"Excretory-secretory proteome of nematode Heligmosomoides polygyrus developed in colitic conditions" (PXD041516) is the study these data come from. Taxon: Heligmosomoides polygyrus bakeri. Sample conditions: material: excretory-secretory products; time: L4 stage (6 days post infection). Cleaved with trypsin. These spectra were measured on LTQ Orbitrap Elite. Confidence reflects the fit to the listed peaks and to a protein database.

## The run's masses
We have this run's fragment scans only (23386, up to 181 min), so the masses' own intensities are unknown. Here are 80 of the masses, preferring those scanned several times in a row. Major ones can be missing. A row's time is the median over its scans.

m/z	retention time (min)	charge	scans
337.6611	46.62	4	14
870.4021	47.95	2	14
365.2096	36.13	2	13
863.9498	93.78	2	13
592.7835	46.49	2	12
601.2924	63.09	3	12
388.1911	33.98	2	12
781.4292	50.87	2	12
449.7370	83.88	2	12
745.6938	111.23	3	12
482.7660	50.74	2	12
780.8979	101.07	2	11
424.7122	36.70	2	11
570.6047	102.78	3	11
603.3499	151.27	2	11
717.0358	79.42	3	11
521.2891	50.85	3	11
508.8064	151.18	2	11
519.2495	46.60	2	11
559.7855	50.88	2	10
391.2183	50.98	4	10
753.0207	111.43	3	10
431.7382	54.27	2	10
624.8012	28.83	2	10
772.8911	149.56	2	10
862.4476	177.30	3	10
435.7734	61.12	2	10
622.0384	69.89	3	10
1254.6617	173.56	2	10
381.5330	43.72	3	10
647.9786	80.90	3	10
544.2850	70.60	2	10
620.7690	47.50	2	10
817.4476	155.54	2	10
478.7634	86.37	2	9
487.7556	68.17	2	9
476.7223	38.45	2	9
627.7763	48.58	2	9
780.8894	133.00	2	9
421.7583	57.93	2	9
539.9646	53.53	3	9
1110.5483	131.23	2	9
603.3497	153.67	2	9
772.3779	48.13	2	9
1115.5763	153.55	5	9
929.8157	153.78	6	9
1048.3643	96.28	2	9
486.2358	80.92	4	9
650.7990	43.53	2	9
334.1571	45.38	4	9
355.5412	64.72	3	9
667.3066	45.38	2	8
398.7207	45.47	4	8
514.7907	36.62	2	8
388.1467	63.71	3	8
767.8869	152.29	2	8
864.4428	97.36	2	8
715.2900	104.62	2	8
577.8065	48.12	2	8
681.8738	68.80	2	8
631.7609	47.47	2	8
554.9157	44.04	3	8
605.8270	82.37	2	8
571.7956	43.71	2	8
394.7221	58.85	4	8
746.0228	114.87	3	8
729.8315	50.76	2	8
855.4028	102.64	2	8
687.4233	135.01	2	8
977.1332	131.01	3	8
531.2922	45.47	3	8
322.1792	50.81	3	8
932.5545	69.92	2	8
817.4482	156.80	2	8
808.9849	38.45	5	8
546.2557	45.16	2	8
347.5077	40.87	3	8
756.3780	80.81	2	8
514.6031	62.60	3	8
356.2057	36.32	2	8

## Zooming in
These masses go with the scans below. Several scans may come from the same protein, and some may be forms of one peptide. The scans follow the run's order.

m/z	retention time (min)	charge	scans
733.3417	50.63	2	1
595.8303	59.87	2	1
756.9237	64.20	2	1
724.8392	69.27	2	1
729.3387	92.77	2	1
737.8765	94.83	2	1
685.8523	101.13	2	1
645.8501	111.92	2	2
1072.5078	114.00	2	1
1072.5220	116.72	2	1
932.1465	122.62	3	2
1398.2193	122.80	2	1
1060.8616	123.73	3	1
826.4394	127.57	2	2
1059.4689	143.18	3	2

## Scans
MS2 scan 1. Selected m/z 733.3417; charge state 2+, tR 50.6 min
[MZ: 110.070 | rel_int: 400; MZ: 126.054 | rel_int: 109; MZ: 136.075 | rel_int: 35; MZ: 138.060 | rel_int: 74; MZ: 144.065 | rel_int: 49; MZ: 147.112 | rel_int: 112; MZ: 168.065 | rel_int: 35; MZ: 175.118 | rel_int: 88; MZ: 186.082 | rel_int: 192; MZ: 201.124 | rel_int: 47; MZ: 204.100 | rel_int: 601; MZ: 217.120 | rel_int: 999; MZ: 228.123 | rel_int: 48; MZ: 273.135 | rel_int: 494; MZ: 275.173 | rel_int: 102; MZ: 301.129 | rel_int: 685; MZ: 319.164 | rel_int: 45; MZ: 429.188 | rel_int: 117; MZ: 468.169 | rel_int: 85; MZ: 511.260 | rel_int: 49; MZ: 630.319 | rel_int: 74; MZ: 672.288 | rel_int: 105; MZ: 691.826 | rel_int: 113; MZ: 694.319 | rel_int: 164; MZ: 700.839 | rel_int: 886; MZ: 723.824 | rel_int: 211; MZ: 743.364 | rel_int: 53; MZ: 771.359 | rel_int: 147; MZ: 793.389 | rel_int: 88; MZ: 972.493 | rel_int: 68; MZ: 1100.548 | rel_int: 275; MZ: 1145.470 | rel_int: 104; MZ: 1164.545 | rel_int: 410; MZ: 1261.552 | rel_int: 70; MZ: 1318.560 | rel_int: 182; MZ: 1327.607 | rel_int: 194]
Fragment assignments:
700.84 p-CH4SO++
301.13 b2
273.14 a2
1164.55 y12
110.07 Imm-H
1100.55 y12-CH4SO
723.82 p-H2O++
1327.61 y13
1318.56 b13
694.32 y7
771.36 b7
429.19 b4
147.11 y1
672.29 b6
275.17 y3
793.39 y8
630.32 y7-CH4SO
1261.55 b12
972.49 y10-CH4SO
743.36 a7
136.08 Imm-Y
Peptide: HYGAGWVSM[Oxidation]ANAGK with an M+1 precursor
P(correct): 0.99

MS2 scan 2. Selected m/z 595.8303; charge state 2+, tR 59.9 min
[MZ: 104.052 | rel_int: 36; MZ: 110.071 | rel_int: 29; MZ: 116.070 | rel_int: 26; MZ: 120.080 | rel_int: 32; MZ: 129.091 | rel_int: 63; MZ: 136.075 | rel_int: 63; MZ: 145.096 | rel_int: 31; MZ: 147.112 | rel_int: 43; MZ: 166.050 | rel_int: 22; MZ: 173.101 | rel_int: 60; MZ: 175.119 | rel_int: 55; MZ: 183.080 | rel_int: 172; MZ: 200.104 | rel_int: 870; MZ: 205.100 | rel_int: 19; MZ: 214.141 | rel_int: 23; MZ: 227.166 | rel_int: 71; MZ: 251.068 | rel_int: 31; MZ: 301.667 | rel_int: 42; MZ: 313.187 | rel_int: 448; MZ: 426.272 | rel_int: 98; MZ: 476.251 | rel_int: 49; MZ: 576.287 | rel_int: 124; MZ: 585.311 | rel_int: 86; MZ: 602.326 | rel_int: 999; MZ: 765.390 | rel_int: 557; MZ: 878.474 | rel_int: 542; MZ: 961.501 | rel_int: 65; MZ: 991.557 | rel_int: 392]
Fragment assignments:
602.33 y6
200.10 b2
765.39 y7
878.47 y8
313.19 b3
991.56 y9
426.27 b4
136.08 Imm-Y
175.12 y1
301.67 y6++
Peptide: AQILYPATTGR
P(correct): 0.99

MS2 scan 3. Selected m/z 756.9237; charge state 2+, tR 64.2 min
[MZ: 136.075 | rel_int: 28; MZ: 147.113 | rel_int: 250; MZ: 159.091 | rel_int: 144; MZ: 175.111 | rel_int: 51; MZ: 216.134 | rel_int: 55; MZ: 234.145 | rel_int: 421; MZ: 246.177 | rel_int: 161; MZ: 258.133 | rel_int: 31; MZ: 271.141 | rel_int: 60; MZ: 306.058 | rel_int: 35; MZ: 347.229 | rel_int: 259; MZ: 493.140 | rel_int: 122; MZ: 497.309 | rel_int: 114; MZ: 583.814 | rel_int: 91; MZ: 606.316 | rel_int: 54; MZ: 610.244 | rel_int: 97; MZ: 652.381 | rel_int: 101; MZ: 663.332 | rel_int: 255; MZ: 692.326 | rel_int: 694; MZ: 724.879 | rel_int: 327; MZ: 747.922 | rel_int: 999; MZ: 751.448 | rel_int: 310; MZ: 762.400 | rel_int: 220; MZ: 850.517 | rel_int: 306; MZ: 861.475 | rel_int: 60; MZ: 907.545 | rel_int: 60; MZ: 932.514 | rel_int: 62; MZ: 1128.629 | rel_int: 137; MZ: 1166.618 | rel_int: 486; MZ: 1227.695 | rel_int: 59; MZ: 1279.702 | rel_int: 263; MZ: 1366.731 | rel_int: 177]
Fragment assignments:
747.92 p-H2O++
1166.62 b12
234.15 y2
751.45 b7
850.52 b8
1279.70 b13
347.23 y3
663.33 y7
147.11 y1
762.40 y8
1366.73 b14
1128.63 y12
652.38 b6
583.81 b12++
932.51 y10
861.48 y9
907.55 b9
1227.70 y13
216.13 y2-H2O
606.32 y6
Peptide: ERVPVAVVGGSDLSK
P(correct): 0.99

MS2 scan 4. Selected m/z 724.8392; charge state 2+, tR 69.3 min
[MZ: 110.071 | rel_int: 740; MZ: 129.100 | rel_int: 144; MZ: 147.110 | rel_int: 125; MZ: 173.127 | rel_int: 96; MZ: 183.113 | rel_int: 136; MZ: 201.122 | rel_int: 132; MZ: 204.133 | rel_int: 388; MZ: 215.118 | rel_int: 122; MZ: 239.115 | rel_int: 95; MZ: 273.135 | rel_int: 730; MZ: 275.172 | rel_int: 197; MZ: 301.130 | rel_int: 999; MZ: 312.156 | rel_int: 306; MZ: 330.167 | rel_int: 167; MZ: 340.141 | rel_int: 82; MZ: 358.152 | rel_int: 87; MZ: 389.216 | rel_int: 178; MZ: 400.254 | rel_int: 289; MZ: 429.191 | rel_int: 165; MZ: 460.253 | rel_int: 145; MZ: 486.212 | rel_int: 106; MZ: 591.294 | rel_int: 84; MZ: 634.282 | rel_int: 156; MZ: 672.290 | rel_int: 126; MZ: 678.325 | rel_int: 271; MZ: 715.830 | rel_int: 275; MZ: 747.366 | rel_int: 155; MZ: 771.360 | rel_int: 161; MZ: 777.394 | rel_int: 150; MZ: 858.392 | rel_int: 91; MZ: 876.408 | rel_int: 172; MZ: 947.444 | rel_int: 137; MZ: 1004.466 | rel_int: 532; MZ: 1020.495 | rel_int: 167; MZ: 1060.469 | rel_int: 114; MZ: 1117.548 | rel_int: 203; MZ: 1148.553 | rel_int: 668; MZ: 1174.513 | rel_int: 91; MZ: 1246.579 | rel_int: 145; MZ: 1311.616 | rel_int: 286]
Fragment assignments:
301.13 b2
110.07 Imm-H
273.14 a2
1148.55 y12
204.13 y2
1311.62 y13
678.33 y7
275.17 y3
389.22 y4
1020.50 y10
429.19 b4
771.36 b7
777.39 y8
460.25 y5
672.29 b6
1060.47 b10
486.21 b5
858.39 b8
1174.51 b11
358.15 b3
591.29 y6
340.14 b3-H2O
Peptide: HYGAGWVSMANAGK
P(correct): 0.99

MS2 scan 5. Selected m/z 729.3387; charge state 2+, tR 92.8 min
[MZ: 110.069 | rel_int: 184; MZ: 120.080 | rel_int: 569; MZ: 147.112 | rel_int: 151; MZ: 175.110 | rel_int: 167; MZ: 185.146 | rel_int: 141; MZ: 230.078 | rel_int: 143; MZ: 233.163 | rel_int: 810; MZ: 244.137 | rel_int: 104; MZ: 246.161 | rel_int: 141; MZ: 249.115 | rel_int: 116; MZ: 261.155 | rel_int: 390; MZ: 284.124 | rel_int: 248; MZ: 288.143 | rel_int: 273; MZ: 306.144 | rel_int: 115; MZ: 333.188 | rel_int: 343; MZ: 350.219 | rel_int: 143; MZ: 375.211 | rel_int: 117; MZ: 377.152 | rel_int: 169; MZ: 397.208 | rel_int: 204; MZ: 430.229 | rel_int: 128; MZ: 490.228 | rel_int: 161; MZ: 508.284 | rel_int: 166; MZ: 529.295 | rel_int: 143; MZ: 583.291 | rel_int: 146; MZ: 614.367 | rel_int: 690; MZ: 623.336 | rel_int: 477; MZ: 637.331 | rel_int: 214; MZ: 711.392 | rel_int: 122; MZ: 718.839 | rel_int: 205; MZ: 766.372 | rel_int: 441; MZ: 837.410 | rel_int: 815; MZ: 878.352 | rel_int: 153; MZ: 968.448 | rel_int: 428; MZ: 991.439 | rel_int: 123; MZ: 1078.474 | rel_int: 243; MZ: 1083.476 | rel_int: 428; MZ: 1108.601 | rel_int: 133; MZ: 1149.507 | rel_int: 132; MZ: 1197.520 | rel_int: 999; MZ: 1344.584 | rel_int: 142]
Fragment assignments:
1197.52 y10
837.41 y7
233.16 a2
120.08 Imm-F
766.37 y6
1083.48 y9
968.45 y8
637.33 y5
508.28 y4
490.23 b4
230.08 int. ND
1344.58 y11
Peptide: LFNDMAEEYVAR
P(correct): 0.99

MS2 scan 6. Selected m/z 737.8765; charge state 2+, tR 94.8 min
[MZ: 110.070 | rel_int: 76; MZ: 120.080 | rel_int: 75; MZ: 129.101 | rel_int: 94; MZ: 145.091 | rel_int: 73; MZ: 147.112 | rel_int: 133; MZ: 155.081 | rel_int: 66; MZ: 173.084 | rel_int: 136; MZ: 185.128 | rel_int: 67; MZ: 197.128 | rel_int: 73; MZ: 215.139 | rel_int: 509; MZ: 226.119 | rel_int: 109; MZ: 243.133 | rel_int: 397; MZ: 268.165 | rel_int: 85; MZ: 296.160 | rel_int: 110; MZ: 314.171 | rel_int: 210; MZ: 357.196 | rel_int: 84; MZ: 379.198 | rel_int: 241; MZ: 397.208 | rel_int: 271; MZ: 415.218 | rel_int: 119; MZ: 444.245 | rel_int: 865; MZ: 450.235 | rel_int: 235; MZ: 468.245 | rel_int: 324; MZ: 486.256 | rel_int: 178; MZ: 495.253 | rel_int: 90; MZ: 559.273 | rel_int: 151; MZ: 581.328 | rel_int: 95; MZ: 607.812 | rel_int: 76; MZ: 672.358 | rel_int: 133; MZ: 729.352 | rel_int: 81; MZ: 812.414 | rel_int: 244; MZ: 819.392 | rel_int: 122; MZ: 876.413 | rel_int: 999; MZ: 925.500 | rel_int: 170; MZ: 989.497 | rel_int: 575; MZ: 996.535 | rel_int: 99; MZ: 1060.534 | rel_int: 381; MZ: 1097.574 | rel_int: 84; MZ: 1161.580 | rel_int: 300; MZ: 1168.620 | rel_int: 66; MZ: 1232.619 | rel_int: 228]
Fragment assignments:
876.41 y8
444.25 y4
989.50 y9
215.14 a2
243.13 b2
1060.53 y10
468.25 b5-H2O
1161.58 y11
397.21 b4-H2O
812.41 y8-CH4SO
1232.62 y12
314.17 b3
486.26 b5
925.50 y9-CH4SO
559.27 y5
147.11 y1
672.36 y6
819.39 y7
415.22 b4
296.16 b3-H2O
996.54 y10-CH4SO
581.33 b6-H2O
129.10 y1-H2O
495.25 y9++
607.81 y12-H2O++
185.13 int. LA
1168.62 y12-CH4SO
Peptide: ELATALGM[Oxidation]LDPAEK
P(correct): 0.99

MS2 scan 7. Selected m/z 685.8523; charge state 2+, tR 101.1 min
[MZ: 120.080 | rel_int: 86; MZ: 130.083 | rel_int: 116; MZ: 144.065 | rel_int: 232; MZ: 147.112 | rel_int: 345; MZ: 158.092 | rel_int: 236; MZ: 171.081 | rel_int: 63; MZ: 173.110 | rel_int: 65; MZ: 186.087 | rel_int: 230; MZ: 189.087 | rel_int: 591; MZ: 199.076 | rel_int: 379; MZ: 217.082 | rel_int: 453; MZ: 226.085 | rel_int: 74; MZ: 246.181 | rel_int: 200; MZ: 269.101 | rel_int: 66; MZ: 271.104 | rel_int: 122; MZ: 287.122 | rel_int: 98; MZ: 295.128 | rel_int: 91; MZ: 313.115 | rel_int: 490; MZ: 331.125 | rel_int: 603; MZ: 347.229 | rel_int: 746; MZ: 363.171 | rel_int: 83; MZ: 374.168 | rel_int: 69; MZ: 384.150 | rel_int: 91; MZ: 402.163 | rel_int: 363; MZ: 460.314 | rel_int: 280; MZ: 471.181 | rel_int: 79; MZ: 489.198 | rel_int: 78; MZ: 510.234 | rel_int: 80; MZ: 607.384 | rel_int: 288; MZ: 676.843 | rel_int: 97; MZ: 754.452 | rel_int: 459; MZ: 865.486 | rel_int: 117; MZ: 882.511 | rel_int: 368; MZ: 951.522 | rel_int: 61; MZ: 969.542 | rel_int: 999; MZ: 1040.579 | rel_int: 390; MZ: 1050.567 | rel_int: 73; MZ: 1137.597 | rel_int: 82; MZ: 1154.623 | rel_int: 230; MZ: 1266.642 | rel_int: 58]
Fragment assignments:
969.54 y8
347.23 y3
331.13 b3
189.09 a2
313.12 b3-H2O
754.45 y6
217.08 b2
1040.58 y9
882.51 y7
402.16 b4
147.11 y1
607.38 y5
460.31 y4
158.09 int. NA-CO
186.09 int. NA
1154.62 y10
246.18 y2
865.49 y7-NH3
676.84 p-H2O++
384.15 b4-H2O
120.08 Imm-F
1137.60 y10-NH3
510.23 int. SQFF
471.18 b5-H2O
489.20 b5
374.17 a4
Peptide: DTNASQFFITVK
P(correct): 0.99

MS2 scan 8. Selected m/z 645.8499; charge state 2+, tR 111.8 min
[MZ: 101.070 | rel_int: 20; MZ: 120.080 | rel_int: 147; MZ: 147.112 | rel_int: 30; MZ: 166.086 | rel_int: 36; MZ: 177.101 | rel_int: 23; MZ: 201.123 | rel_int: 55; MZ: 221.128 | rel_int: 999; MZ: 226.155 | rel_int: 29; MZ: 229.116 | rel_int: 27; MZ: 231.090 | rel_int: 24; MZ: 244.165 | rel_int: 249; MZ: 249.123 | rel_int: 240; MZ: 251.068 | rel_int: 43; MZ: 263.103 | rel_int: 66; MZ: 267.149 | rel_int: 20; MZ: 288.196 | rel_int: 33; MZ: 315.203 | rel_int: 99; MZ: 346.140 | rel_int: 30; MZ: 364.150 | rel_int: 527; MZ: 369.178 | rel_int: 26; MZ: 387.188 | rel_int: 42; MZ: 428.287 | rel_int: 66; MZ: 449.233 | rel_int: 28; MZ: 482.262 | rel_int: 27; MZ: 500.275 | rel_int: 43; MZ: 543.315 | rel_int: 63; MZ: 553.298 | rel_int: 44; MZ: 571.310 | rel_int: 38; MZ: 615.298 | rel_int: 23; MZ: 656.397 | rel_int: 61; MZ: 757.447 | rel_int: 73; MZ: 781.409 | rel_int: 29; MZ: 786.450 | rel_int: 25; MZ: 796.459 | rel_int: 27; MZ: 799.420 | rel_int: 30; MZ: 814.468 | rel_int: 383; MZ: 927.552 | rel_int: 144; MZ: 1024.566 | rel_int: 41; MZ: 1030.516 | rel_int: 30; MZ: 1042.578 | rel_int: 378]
Fragment assignments:
221.13 a2
364.15 b3
814.47 y8
1042.58 y10
244.17 y2
249.12 b2
120.08 Imm-F
927.55 y9
315.20 y3
757.45 y7
263.10 int. FD
428.29 y4
543.32 y5
656.40 y6
201.12 int. DL-CO
387.19 int. DLGT
1024.57 y10-H2O
346.14 b3-H2O
147.11 y1
226.16 y2-H2O
229.12 int. DL
796.46 y8-H2O
Peptide: TFDLGTIDLAPK
P(correct): 0.99

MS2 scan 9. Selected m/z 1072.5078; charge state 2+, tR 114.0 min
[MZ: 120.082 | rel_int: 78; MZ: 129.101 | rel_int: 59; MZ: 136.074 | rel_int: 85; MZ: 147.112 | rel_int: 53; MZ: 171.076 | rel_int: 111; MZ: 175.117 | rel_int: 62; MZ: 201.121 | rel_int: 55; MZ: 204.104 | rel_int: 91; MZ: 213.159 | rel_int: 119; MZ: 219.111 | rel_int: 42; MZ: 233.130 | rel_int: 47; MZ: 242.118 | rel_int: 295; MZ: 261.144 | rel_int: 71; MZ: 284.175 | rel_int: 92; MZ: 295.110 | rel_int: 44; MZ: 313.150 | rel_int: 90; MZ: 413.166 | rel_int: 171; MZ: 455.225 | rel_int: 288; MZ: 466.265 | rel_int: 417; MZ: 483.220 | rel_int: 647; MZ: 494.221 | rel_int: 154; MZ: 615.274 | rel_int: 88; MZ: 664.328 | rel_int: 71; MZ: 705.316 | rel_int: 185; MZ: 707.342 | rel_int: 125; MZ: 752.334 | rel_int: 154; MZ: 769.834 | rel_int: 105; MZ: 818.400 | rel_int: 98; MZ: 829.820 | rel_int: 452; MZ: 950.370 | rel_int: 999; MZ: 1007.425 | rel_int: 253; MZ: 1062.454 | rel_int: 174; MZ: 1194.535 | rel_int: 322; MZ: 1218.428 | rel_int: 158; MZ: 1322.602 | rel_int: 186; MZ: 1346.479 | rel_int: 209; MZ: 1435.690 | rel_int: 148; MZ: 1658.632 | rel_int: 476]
Fragment assignments:
1194.54 y13
1322.60 y14
705.32 y8
1435.69 y15
707.34 b6
213.16 b2
818.40 y9
120.08 Imm-F
129.10 y1-H2O
147.11 y1
Peptide: VIAEFM[Oxidation]IQGGDFINGDGTGGK with an M+2 precursor
P(correct): 0.90

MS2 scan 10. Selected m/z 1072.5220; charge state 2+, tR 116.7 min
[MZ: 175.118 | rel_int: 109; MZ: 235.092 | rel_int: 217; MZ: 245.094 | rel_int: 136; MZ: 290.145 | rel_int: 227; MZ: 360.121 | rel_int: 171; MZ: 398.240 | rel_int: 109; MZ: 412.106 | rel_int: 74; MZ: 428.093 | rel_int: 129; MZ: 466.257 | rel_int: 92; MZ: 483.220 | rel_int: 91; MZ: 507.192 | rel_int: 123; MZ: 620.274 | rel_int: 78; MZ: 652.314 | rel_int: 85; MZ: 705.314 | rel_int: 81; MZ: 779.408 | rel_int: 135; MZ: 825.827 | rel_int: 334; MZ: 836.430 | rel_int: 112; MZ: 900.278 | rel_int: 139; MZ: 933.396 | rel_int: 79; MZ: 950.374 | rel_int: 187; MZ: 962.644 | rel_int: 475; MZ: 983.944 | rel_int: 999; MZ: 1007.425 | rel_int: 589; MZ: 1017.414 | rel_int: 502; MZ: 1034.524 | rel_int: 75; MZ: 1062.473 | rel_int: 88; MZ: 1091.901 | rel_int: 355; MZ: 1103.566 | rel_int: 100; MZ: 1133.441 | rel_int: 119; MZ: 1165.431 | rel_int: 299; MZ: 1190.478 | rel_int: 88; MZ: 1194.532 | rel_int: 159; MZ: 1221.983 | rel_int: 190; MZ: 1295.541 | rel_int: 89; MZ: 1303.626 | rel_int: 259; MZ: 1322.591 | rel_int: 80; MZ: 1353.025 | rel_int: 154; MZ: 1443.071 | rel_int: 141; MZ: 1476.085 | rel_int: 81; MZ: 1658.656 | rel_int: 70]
Fragment assignments:
1194.53 y13
1062.47 y11-H2O
705.31 y8
1322.59 y14
Peptide: VIAEFM[Oxidation]IQGGDFINGDGTGGK with an M+2 precursor
P(correct): 0.60
Alternatives: another sequence or form (confidence 0.40)

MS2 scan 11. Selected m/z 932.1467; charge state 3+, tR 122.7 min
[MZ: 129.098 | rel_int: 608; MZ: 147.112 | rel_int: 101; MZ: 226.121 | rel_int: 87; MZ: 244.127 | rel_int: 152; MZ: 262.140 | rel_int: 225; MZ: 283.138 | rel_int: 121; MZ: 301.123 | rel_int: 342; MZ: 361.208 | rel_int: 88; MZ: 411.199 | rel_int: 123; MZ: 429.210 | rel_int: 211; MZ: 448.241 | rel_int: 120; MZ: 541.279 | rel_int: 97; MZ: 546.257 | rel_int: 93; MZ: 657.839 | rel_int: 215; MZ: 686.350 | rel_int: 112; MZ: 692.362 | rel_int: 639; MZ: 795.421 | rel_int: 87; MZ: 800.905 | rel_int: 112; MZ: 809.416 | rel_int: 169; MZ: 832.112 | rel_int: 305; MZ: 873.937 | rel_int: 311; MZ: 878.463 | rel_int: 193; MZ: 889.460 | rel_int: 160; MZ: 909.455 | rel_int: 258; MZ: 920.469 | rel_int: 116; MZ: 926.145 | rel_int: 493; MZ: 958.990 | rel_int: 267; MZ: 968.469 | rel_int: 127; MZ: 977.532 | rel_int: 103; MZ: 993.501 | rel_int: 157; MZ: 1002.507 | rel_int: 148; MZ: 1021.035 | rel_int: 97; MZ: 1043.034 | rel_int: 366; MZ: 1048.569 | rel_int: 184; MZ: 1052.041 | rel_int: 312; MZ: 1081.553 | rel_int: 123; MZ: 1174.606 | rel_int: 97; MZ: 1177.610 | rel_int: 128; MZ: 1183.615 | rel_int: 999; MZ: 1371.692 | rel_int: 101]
Fragment assignments:
1183.62 y23++
692.36 y6
926.15 p-H2O+++
1043.03 b22-H2O++
1052.04 b22++
873.94 b18++
958.99 b20++
909.46 b19++
262.14 y2
657.84 y12++
429.21 b5
878.46 y8
1048.57 y10
809.42 b17++
889.46 y26+++
993.50 b21-H2O++
244.13 y2-H2O
1002.51 b21++
1177.61 y11
968.47 b10
1081.55 b11
411.20 b5-H2O
448.24 y4
800.91 y16++
686.35 y13++
977.53 y9
147.11 y1
1371.69 y13
1021.04 y20++
541.28 b11++
1174.61 y23-H2O++
546.26 int. PFSVD
361.21 y3
Peptide: GAGDKPIDDVIISAAGHEAVSVPFSVDK
P(correct): 0.99

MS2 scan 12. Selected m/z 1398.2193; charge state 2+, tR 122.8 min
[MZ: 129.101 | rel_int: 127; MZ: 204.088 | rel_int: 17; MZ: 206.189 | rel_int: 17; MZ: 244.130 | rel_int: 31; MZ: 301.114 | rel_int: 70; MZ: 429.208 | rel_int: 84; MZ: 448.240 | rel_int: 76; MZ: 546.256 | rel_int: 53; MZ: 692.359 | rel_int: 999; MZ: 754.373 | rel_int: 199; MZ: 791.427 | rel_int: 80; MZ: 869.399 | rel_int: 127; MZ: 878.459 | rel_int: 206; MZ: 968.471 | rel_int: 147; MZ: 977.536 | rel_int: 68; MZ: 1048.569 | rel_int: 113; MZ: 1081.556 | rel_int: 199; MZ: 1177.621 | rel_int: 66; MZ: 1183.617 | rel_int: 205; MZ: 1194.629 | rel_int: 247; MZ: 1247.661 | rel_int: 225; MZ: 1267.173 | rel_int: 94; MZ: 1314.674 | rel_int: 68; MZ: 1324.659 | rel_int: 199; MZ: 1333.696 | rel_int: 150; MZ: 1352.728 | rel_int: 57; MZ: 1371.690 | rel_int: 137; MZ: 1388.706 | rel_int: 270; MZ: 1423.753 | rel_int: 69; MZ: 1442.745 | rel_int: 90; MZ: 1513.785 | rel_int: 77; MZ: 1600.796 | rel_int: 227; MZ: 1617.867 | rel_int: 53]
Fragment assignments:
692.36 y6
1388.71 p-H2O++
1194.63 b12
1600.80 y16
1247.66 y24++
878.46 y8
1183.62 y23++
1324.66 b27++
754.37 b8
1081.56 b11
1333.70 y26++
968.47 b10
1371.69 y13
869.40 b9
129.10 y1-H2O
1048.57 y10
1267.17 b26++
1442.75 y14
429.21 b5
791.43 y7
1513.79 y15
448.24 y4
301.11 b4
1423.75 b15
1314.67 y12
977.54 y9
1177.62 y11
1352.73 b14
546.26 int. PFSVD
244.13 y2-H2O
Peptide: GAGDKPIDDVIISAAGHEAVSVPFSVDK with an M+1 precursor
P(correct): 0.99

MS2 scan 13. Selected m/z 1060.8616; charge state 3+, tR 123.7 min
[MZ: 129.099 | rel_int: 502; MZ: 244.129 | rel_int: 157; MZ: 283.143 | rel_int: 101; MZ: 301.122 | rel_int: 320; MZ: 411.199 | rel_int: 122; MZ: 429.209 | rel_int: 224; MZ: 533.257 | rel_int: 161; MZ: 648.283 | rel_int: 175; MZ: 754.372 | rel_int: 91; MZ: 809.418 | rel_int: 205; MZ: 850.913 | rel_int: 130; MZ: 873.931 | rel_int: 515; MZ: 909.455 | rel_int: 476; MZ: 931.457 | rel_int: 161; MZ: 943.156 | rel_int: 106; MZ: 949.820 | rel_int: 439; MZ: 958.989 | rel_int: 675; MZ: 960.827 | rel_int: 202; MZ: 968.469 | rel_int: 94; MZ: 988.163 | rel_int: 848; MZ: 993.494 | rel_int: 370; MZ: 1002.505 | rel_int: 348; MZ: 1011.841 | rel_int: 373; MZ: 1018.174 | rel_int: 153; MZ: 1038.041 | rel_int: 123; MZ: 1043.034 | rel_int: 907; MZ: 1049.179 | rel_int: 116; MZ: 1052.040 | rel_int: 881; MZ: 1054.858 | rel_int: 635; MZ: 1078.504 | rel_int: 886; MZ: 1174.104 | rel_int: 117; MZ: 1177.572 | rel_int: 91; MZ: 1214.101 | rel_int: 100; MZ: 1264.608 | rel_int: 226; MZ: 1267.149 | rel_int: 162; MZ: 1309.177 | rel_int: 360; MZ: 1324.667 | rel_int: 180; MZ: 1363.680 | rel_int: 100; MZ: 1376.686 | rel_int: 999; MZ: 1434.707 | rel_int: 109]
Compared with scan 11, this peptide measures about 386.14 Da heavier. Shared peaks include that scan's b5, b10, b17++, b18++, b19++, b20++, b21++ and b22++. Moved by the same mass: that scan's y1 to 533.26 (y5 here), y2 to 648.28 (y6 here), y6 to 1078.50 (y10 here), y8 to 1264.61 (y12 here), y9 to 1363.68 (y13 here).
Fragment assignments:
1376.69 y27++
1043.03 b22-H2O++
1078.50 y10
1052.04 b22++
958.99 b20++
1054.86 p-H2O+++
873.93 b18++
909.46 b19++
993.49 b21-H2O++
1002.51 b21++
1264.61 y12
429.21 b5
809.42 b17++
1324.67 b27++
648.28 y6
1267.15 b26++
533.26 y5
244.13 int. DK
1018.17 y30+++
850.91 y16++
411.20 b5-H2O
1174.10 b24++
1434.71 y14
1363.68 y13
1214.10 y24++
968.47 b10
754.37 b8
1177.57 y11
Peptide: GAGDKPIDDVIISAAGHEAVSVPFSVDKADAE
P(correct): 0.90

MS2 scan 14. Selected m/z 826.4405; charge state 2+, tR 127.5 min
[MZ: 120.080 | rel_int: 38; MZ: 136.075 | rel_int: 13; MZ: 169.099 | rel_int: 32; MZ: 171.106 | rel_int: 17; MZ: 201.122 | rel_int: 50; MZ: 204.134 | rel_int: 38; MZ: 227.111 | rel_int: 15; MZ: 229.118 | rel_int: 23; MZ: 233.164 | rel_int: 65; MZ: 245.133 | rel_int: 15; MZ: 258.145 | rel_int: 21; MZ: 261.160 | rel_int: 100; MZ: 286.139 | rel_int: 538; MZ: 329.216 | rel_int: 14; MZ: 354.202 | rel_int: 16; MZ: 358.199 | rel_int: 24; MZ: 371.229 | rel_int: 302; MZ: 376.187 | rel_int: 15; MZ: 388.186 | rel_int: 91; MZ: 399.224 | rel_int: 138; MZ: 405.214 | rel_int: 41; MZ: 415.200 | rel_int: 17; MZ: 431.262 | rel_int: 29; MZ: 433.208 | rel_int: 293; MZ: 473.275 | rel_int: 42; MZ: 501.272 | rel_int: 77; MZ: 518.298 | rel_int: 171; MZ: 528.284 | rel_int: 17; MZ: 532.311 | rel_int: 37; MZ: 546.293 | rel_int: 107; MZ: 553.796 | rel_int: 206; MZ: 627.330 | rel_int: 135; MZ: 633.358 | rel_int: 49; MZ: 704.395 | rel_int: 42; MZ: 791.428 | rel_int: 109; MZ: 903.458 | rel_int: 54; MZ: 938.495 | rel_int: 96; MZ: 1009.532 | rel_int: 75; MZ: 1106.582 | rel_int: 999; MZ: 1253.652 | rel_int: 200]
Fragment assignments:
1106.58 y11
286.14 b3
371.23 a4
433.21 int. GDIF
553.80 y11++
1253.65 y12
518.30 a5
399.22 b4
627.33 y12++
791.43 y8
546.29 b5
261.16 int. IF
938.50 y9
388.19 int. ATTN
1009.53 y10
233.16 int. IF-CO
201.12 int. DI-CO
633.36 y6
704.40 y7
204.13 y2
120.08 Imm-F
532.31 y5
169.10 int. PA
431.26 y4
229.12 int. DI
258.15 a3
528.28 b5-H2O
376.19 int. DIF
Peptide: LGDIFPAFSATTNLGK
P(correct): 0.99

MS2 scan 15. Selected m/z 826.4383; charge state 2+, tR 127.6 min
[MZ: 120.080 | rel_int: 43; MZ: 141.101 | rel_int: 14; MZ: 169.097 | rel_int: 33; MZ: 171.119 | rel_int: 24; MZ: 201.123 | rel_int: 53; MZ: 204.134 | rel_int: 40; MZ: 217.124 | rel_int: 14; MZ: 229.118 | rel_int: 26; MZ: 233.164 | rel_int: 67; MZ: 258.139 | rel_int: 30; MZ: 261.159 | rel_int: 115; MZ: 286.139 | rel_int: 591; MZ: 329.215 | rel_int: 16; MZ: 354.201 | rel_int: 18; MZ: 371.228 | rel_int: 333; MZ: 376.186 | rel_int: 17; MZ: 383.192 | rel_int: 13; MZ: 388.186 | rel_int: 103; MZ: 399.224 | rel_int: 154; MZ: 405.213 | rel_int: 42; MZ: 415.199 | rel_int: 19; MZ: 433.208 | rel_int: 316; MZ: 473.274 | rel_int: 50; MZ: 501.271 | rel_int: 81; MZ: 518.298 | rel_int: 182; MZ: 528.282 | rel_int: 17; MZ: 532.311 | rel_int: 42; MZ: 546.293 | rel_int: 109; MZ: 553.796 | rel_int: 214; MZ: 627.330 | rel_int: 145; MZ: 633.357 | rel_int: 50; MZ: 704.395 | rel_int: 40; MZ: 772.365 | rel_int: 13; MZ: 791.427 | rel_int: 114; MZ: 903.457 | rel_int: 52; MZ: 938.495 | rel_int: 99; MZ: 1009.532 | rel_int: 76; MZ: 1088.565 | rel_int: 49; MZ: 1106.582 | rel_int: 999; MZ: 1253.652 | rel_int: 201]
Same precursor as scan 14 and at about the same time. Shared peaks include that scan's y7, y8, y9, y10, y11, y11++, y12 and y12++.
Fragment assignments:
1106.58 y11
286.14 b3
371.23 a4
433.21 int. GDIF
553.80 y11++
1253.65 y12
518.30 a5
399.22 b4
627.33 y12++
261.16 int. IF
791.43 y8
546.29 b5
388.19 int. ATTN
938.50 y9
1009.53 y10
233.16 int. IF-CO
201.12 int. DI-CO
633.36 y6
1088.57 y11-H2O
120.08 Imm-F
532.31 y5
204.13 y2
704.40 y7
169.10 int. PA
229.12 int. DI
528.28 b5-H2O
376.19 int. DIF
141.10 int. PA-CO
Peptide: LGDIFPAFSATTNLGK
P(correct): 0.99

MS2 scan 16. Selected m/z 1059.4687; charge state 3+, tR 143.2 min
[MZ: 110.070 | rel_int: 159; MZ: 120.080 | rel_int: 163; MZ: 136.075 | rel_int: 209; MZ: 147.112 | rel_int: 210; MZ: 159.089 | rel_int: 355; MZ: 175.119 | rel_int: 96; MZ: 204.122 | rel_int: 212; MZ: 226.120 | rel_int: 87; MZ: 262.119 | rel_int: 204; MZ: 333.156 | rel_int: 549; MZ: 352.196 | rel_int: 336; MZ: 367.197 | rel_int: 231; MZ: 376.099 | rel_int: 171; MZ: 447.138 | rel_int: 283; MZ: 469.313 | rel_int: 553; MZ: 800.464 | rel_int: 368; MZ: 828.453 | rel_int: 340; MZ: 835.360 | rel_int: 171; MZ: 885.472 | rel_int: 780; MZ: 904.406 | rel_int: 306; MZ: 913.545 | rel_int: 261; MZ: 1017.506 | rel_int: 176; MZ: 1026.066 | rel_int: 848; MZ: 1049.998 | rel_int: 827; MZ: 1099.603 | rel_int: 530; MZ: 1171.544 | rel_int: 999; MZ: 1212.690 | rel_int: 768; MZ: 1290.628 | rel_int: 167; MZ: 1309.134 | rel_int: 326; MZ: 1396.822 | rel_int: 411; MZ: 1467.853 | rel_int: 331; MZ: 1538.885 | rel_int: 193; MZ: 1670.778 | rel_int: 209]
Fragment assignments: none made
Peptide: no reliable match

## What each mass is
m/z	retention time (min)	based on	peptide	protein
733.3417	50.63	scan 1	HYGAGWVSM[Oxidation]ANAGK with an M+1 precursor	Peptidyl-prolyl cis-trans isomerase (A0A183FEH2)
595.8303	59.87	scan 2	AQILYPATTGR	Thioredoxin domain-containing protein (A0A183GGR8)
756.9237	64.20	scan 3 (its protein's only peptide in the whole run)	ERVPVAVVGGSDLSK	Phosphomannomutase (A0A183F2X4) (rests on one peptide)
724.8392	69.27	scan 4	HYGAGWVSMANAGK	Peptidyl-prolyl cis-trans isomerase (A0A183FEH2)
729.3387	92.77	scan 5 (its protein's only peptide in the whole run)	LFNDMAEEYVAR	ANK_REP_REGION domain-containing protein (A0A183G3E2) (rests on one peptide)
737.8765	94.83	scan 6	ELATALGM[Oxidation]LDPAEK	Thioredoxin domain-containing protein (A0A183GGR8)
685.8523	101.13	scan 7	DTNASQFFITVK	Peptidyl-prolyl cis-trans isomerase (A0A183FEH2)
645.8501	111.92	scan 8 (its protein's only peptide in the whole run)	TFDLGTIDLAPK	Transthyretin-like family protein (A0A183FUQ7) (rests on one peptide)
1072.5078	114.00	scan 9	VIAEFM[Oxidation]IQGGDFINGDGTGGK with an M+2 precursor	Peptidyl-prolyl cis-trans isomerase (A0A183FEH2)
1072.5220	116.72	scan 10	VIAEFM[Oxidation]IQGGDFINGDGTGGK with an M+2 precursor (uncertain)	Peptidyl-prolyl cis-trans isomerase (A0A183FEH2), if the peptide is right
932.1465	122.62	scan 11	GAGDKPIDDVIISAAGHEAVSVPFSVDK	Peptidyl-prolyl cis-trans isomerase (A0A183FEH2)
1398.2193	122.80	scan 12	GAGDKPIDDVIISAAGHEAVSVPFSVDK with an M+1 precursor	Peptidyl-prolyl cis-trans isomerase (A0A183FEH2)
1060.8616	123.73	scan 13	GAGDKPIDDVIISAAGHEAVSVPFSVDKADAE	Peptidyl-prolyl cis-trans isomerase (A0A183FEH2)
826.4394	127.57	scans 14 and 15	LGDIFPAFSATTNLGK	Thioredoxin domain-containing protein (A0A183GGR8)
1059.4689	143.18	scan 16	not assigned	-

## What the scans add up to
- Scans 1, 4, 7, 9, 11, 12 and 13: 5 peptides of Peptidyl-prolyl cis-trans isomerase (HPBE_LOCUS4776, A0A183FEH2). These scans cover residues 83-103, 119-144 and 175-206 of its 206 residues. Scan 10 may belong here too.
- Scans 2, 6, 14 and 15: 3 peptides of Thioredoxin domain-containing protein (HPBE_LOCUS21695, A0A183GGR8). These scans cover residues 3-18, 166-179 and 202-212 of its 282 residues.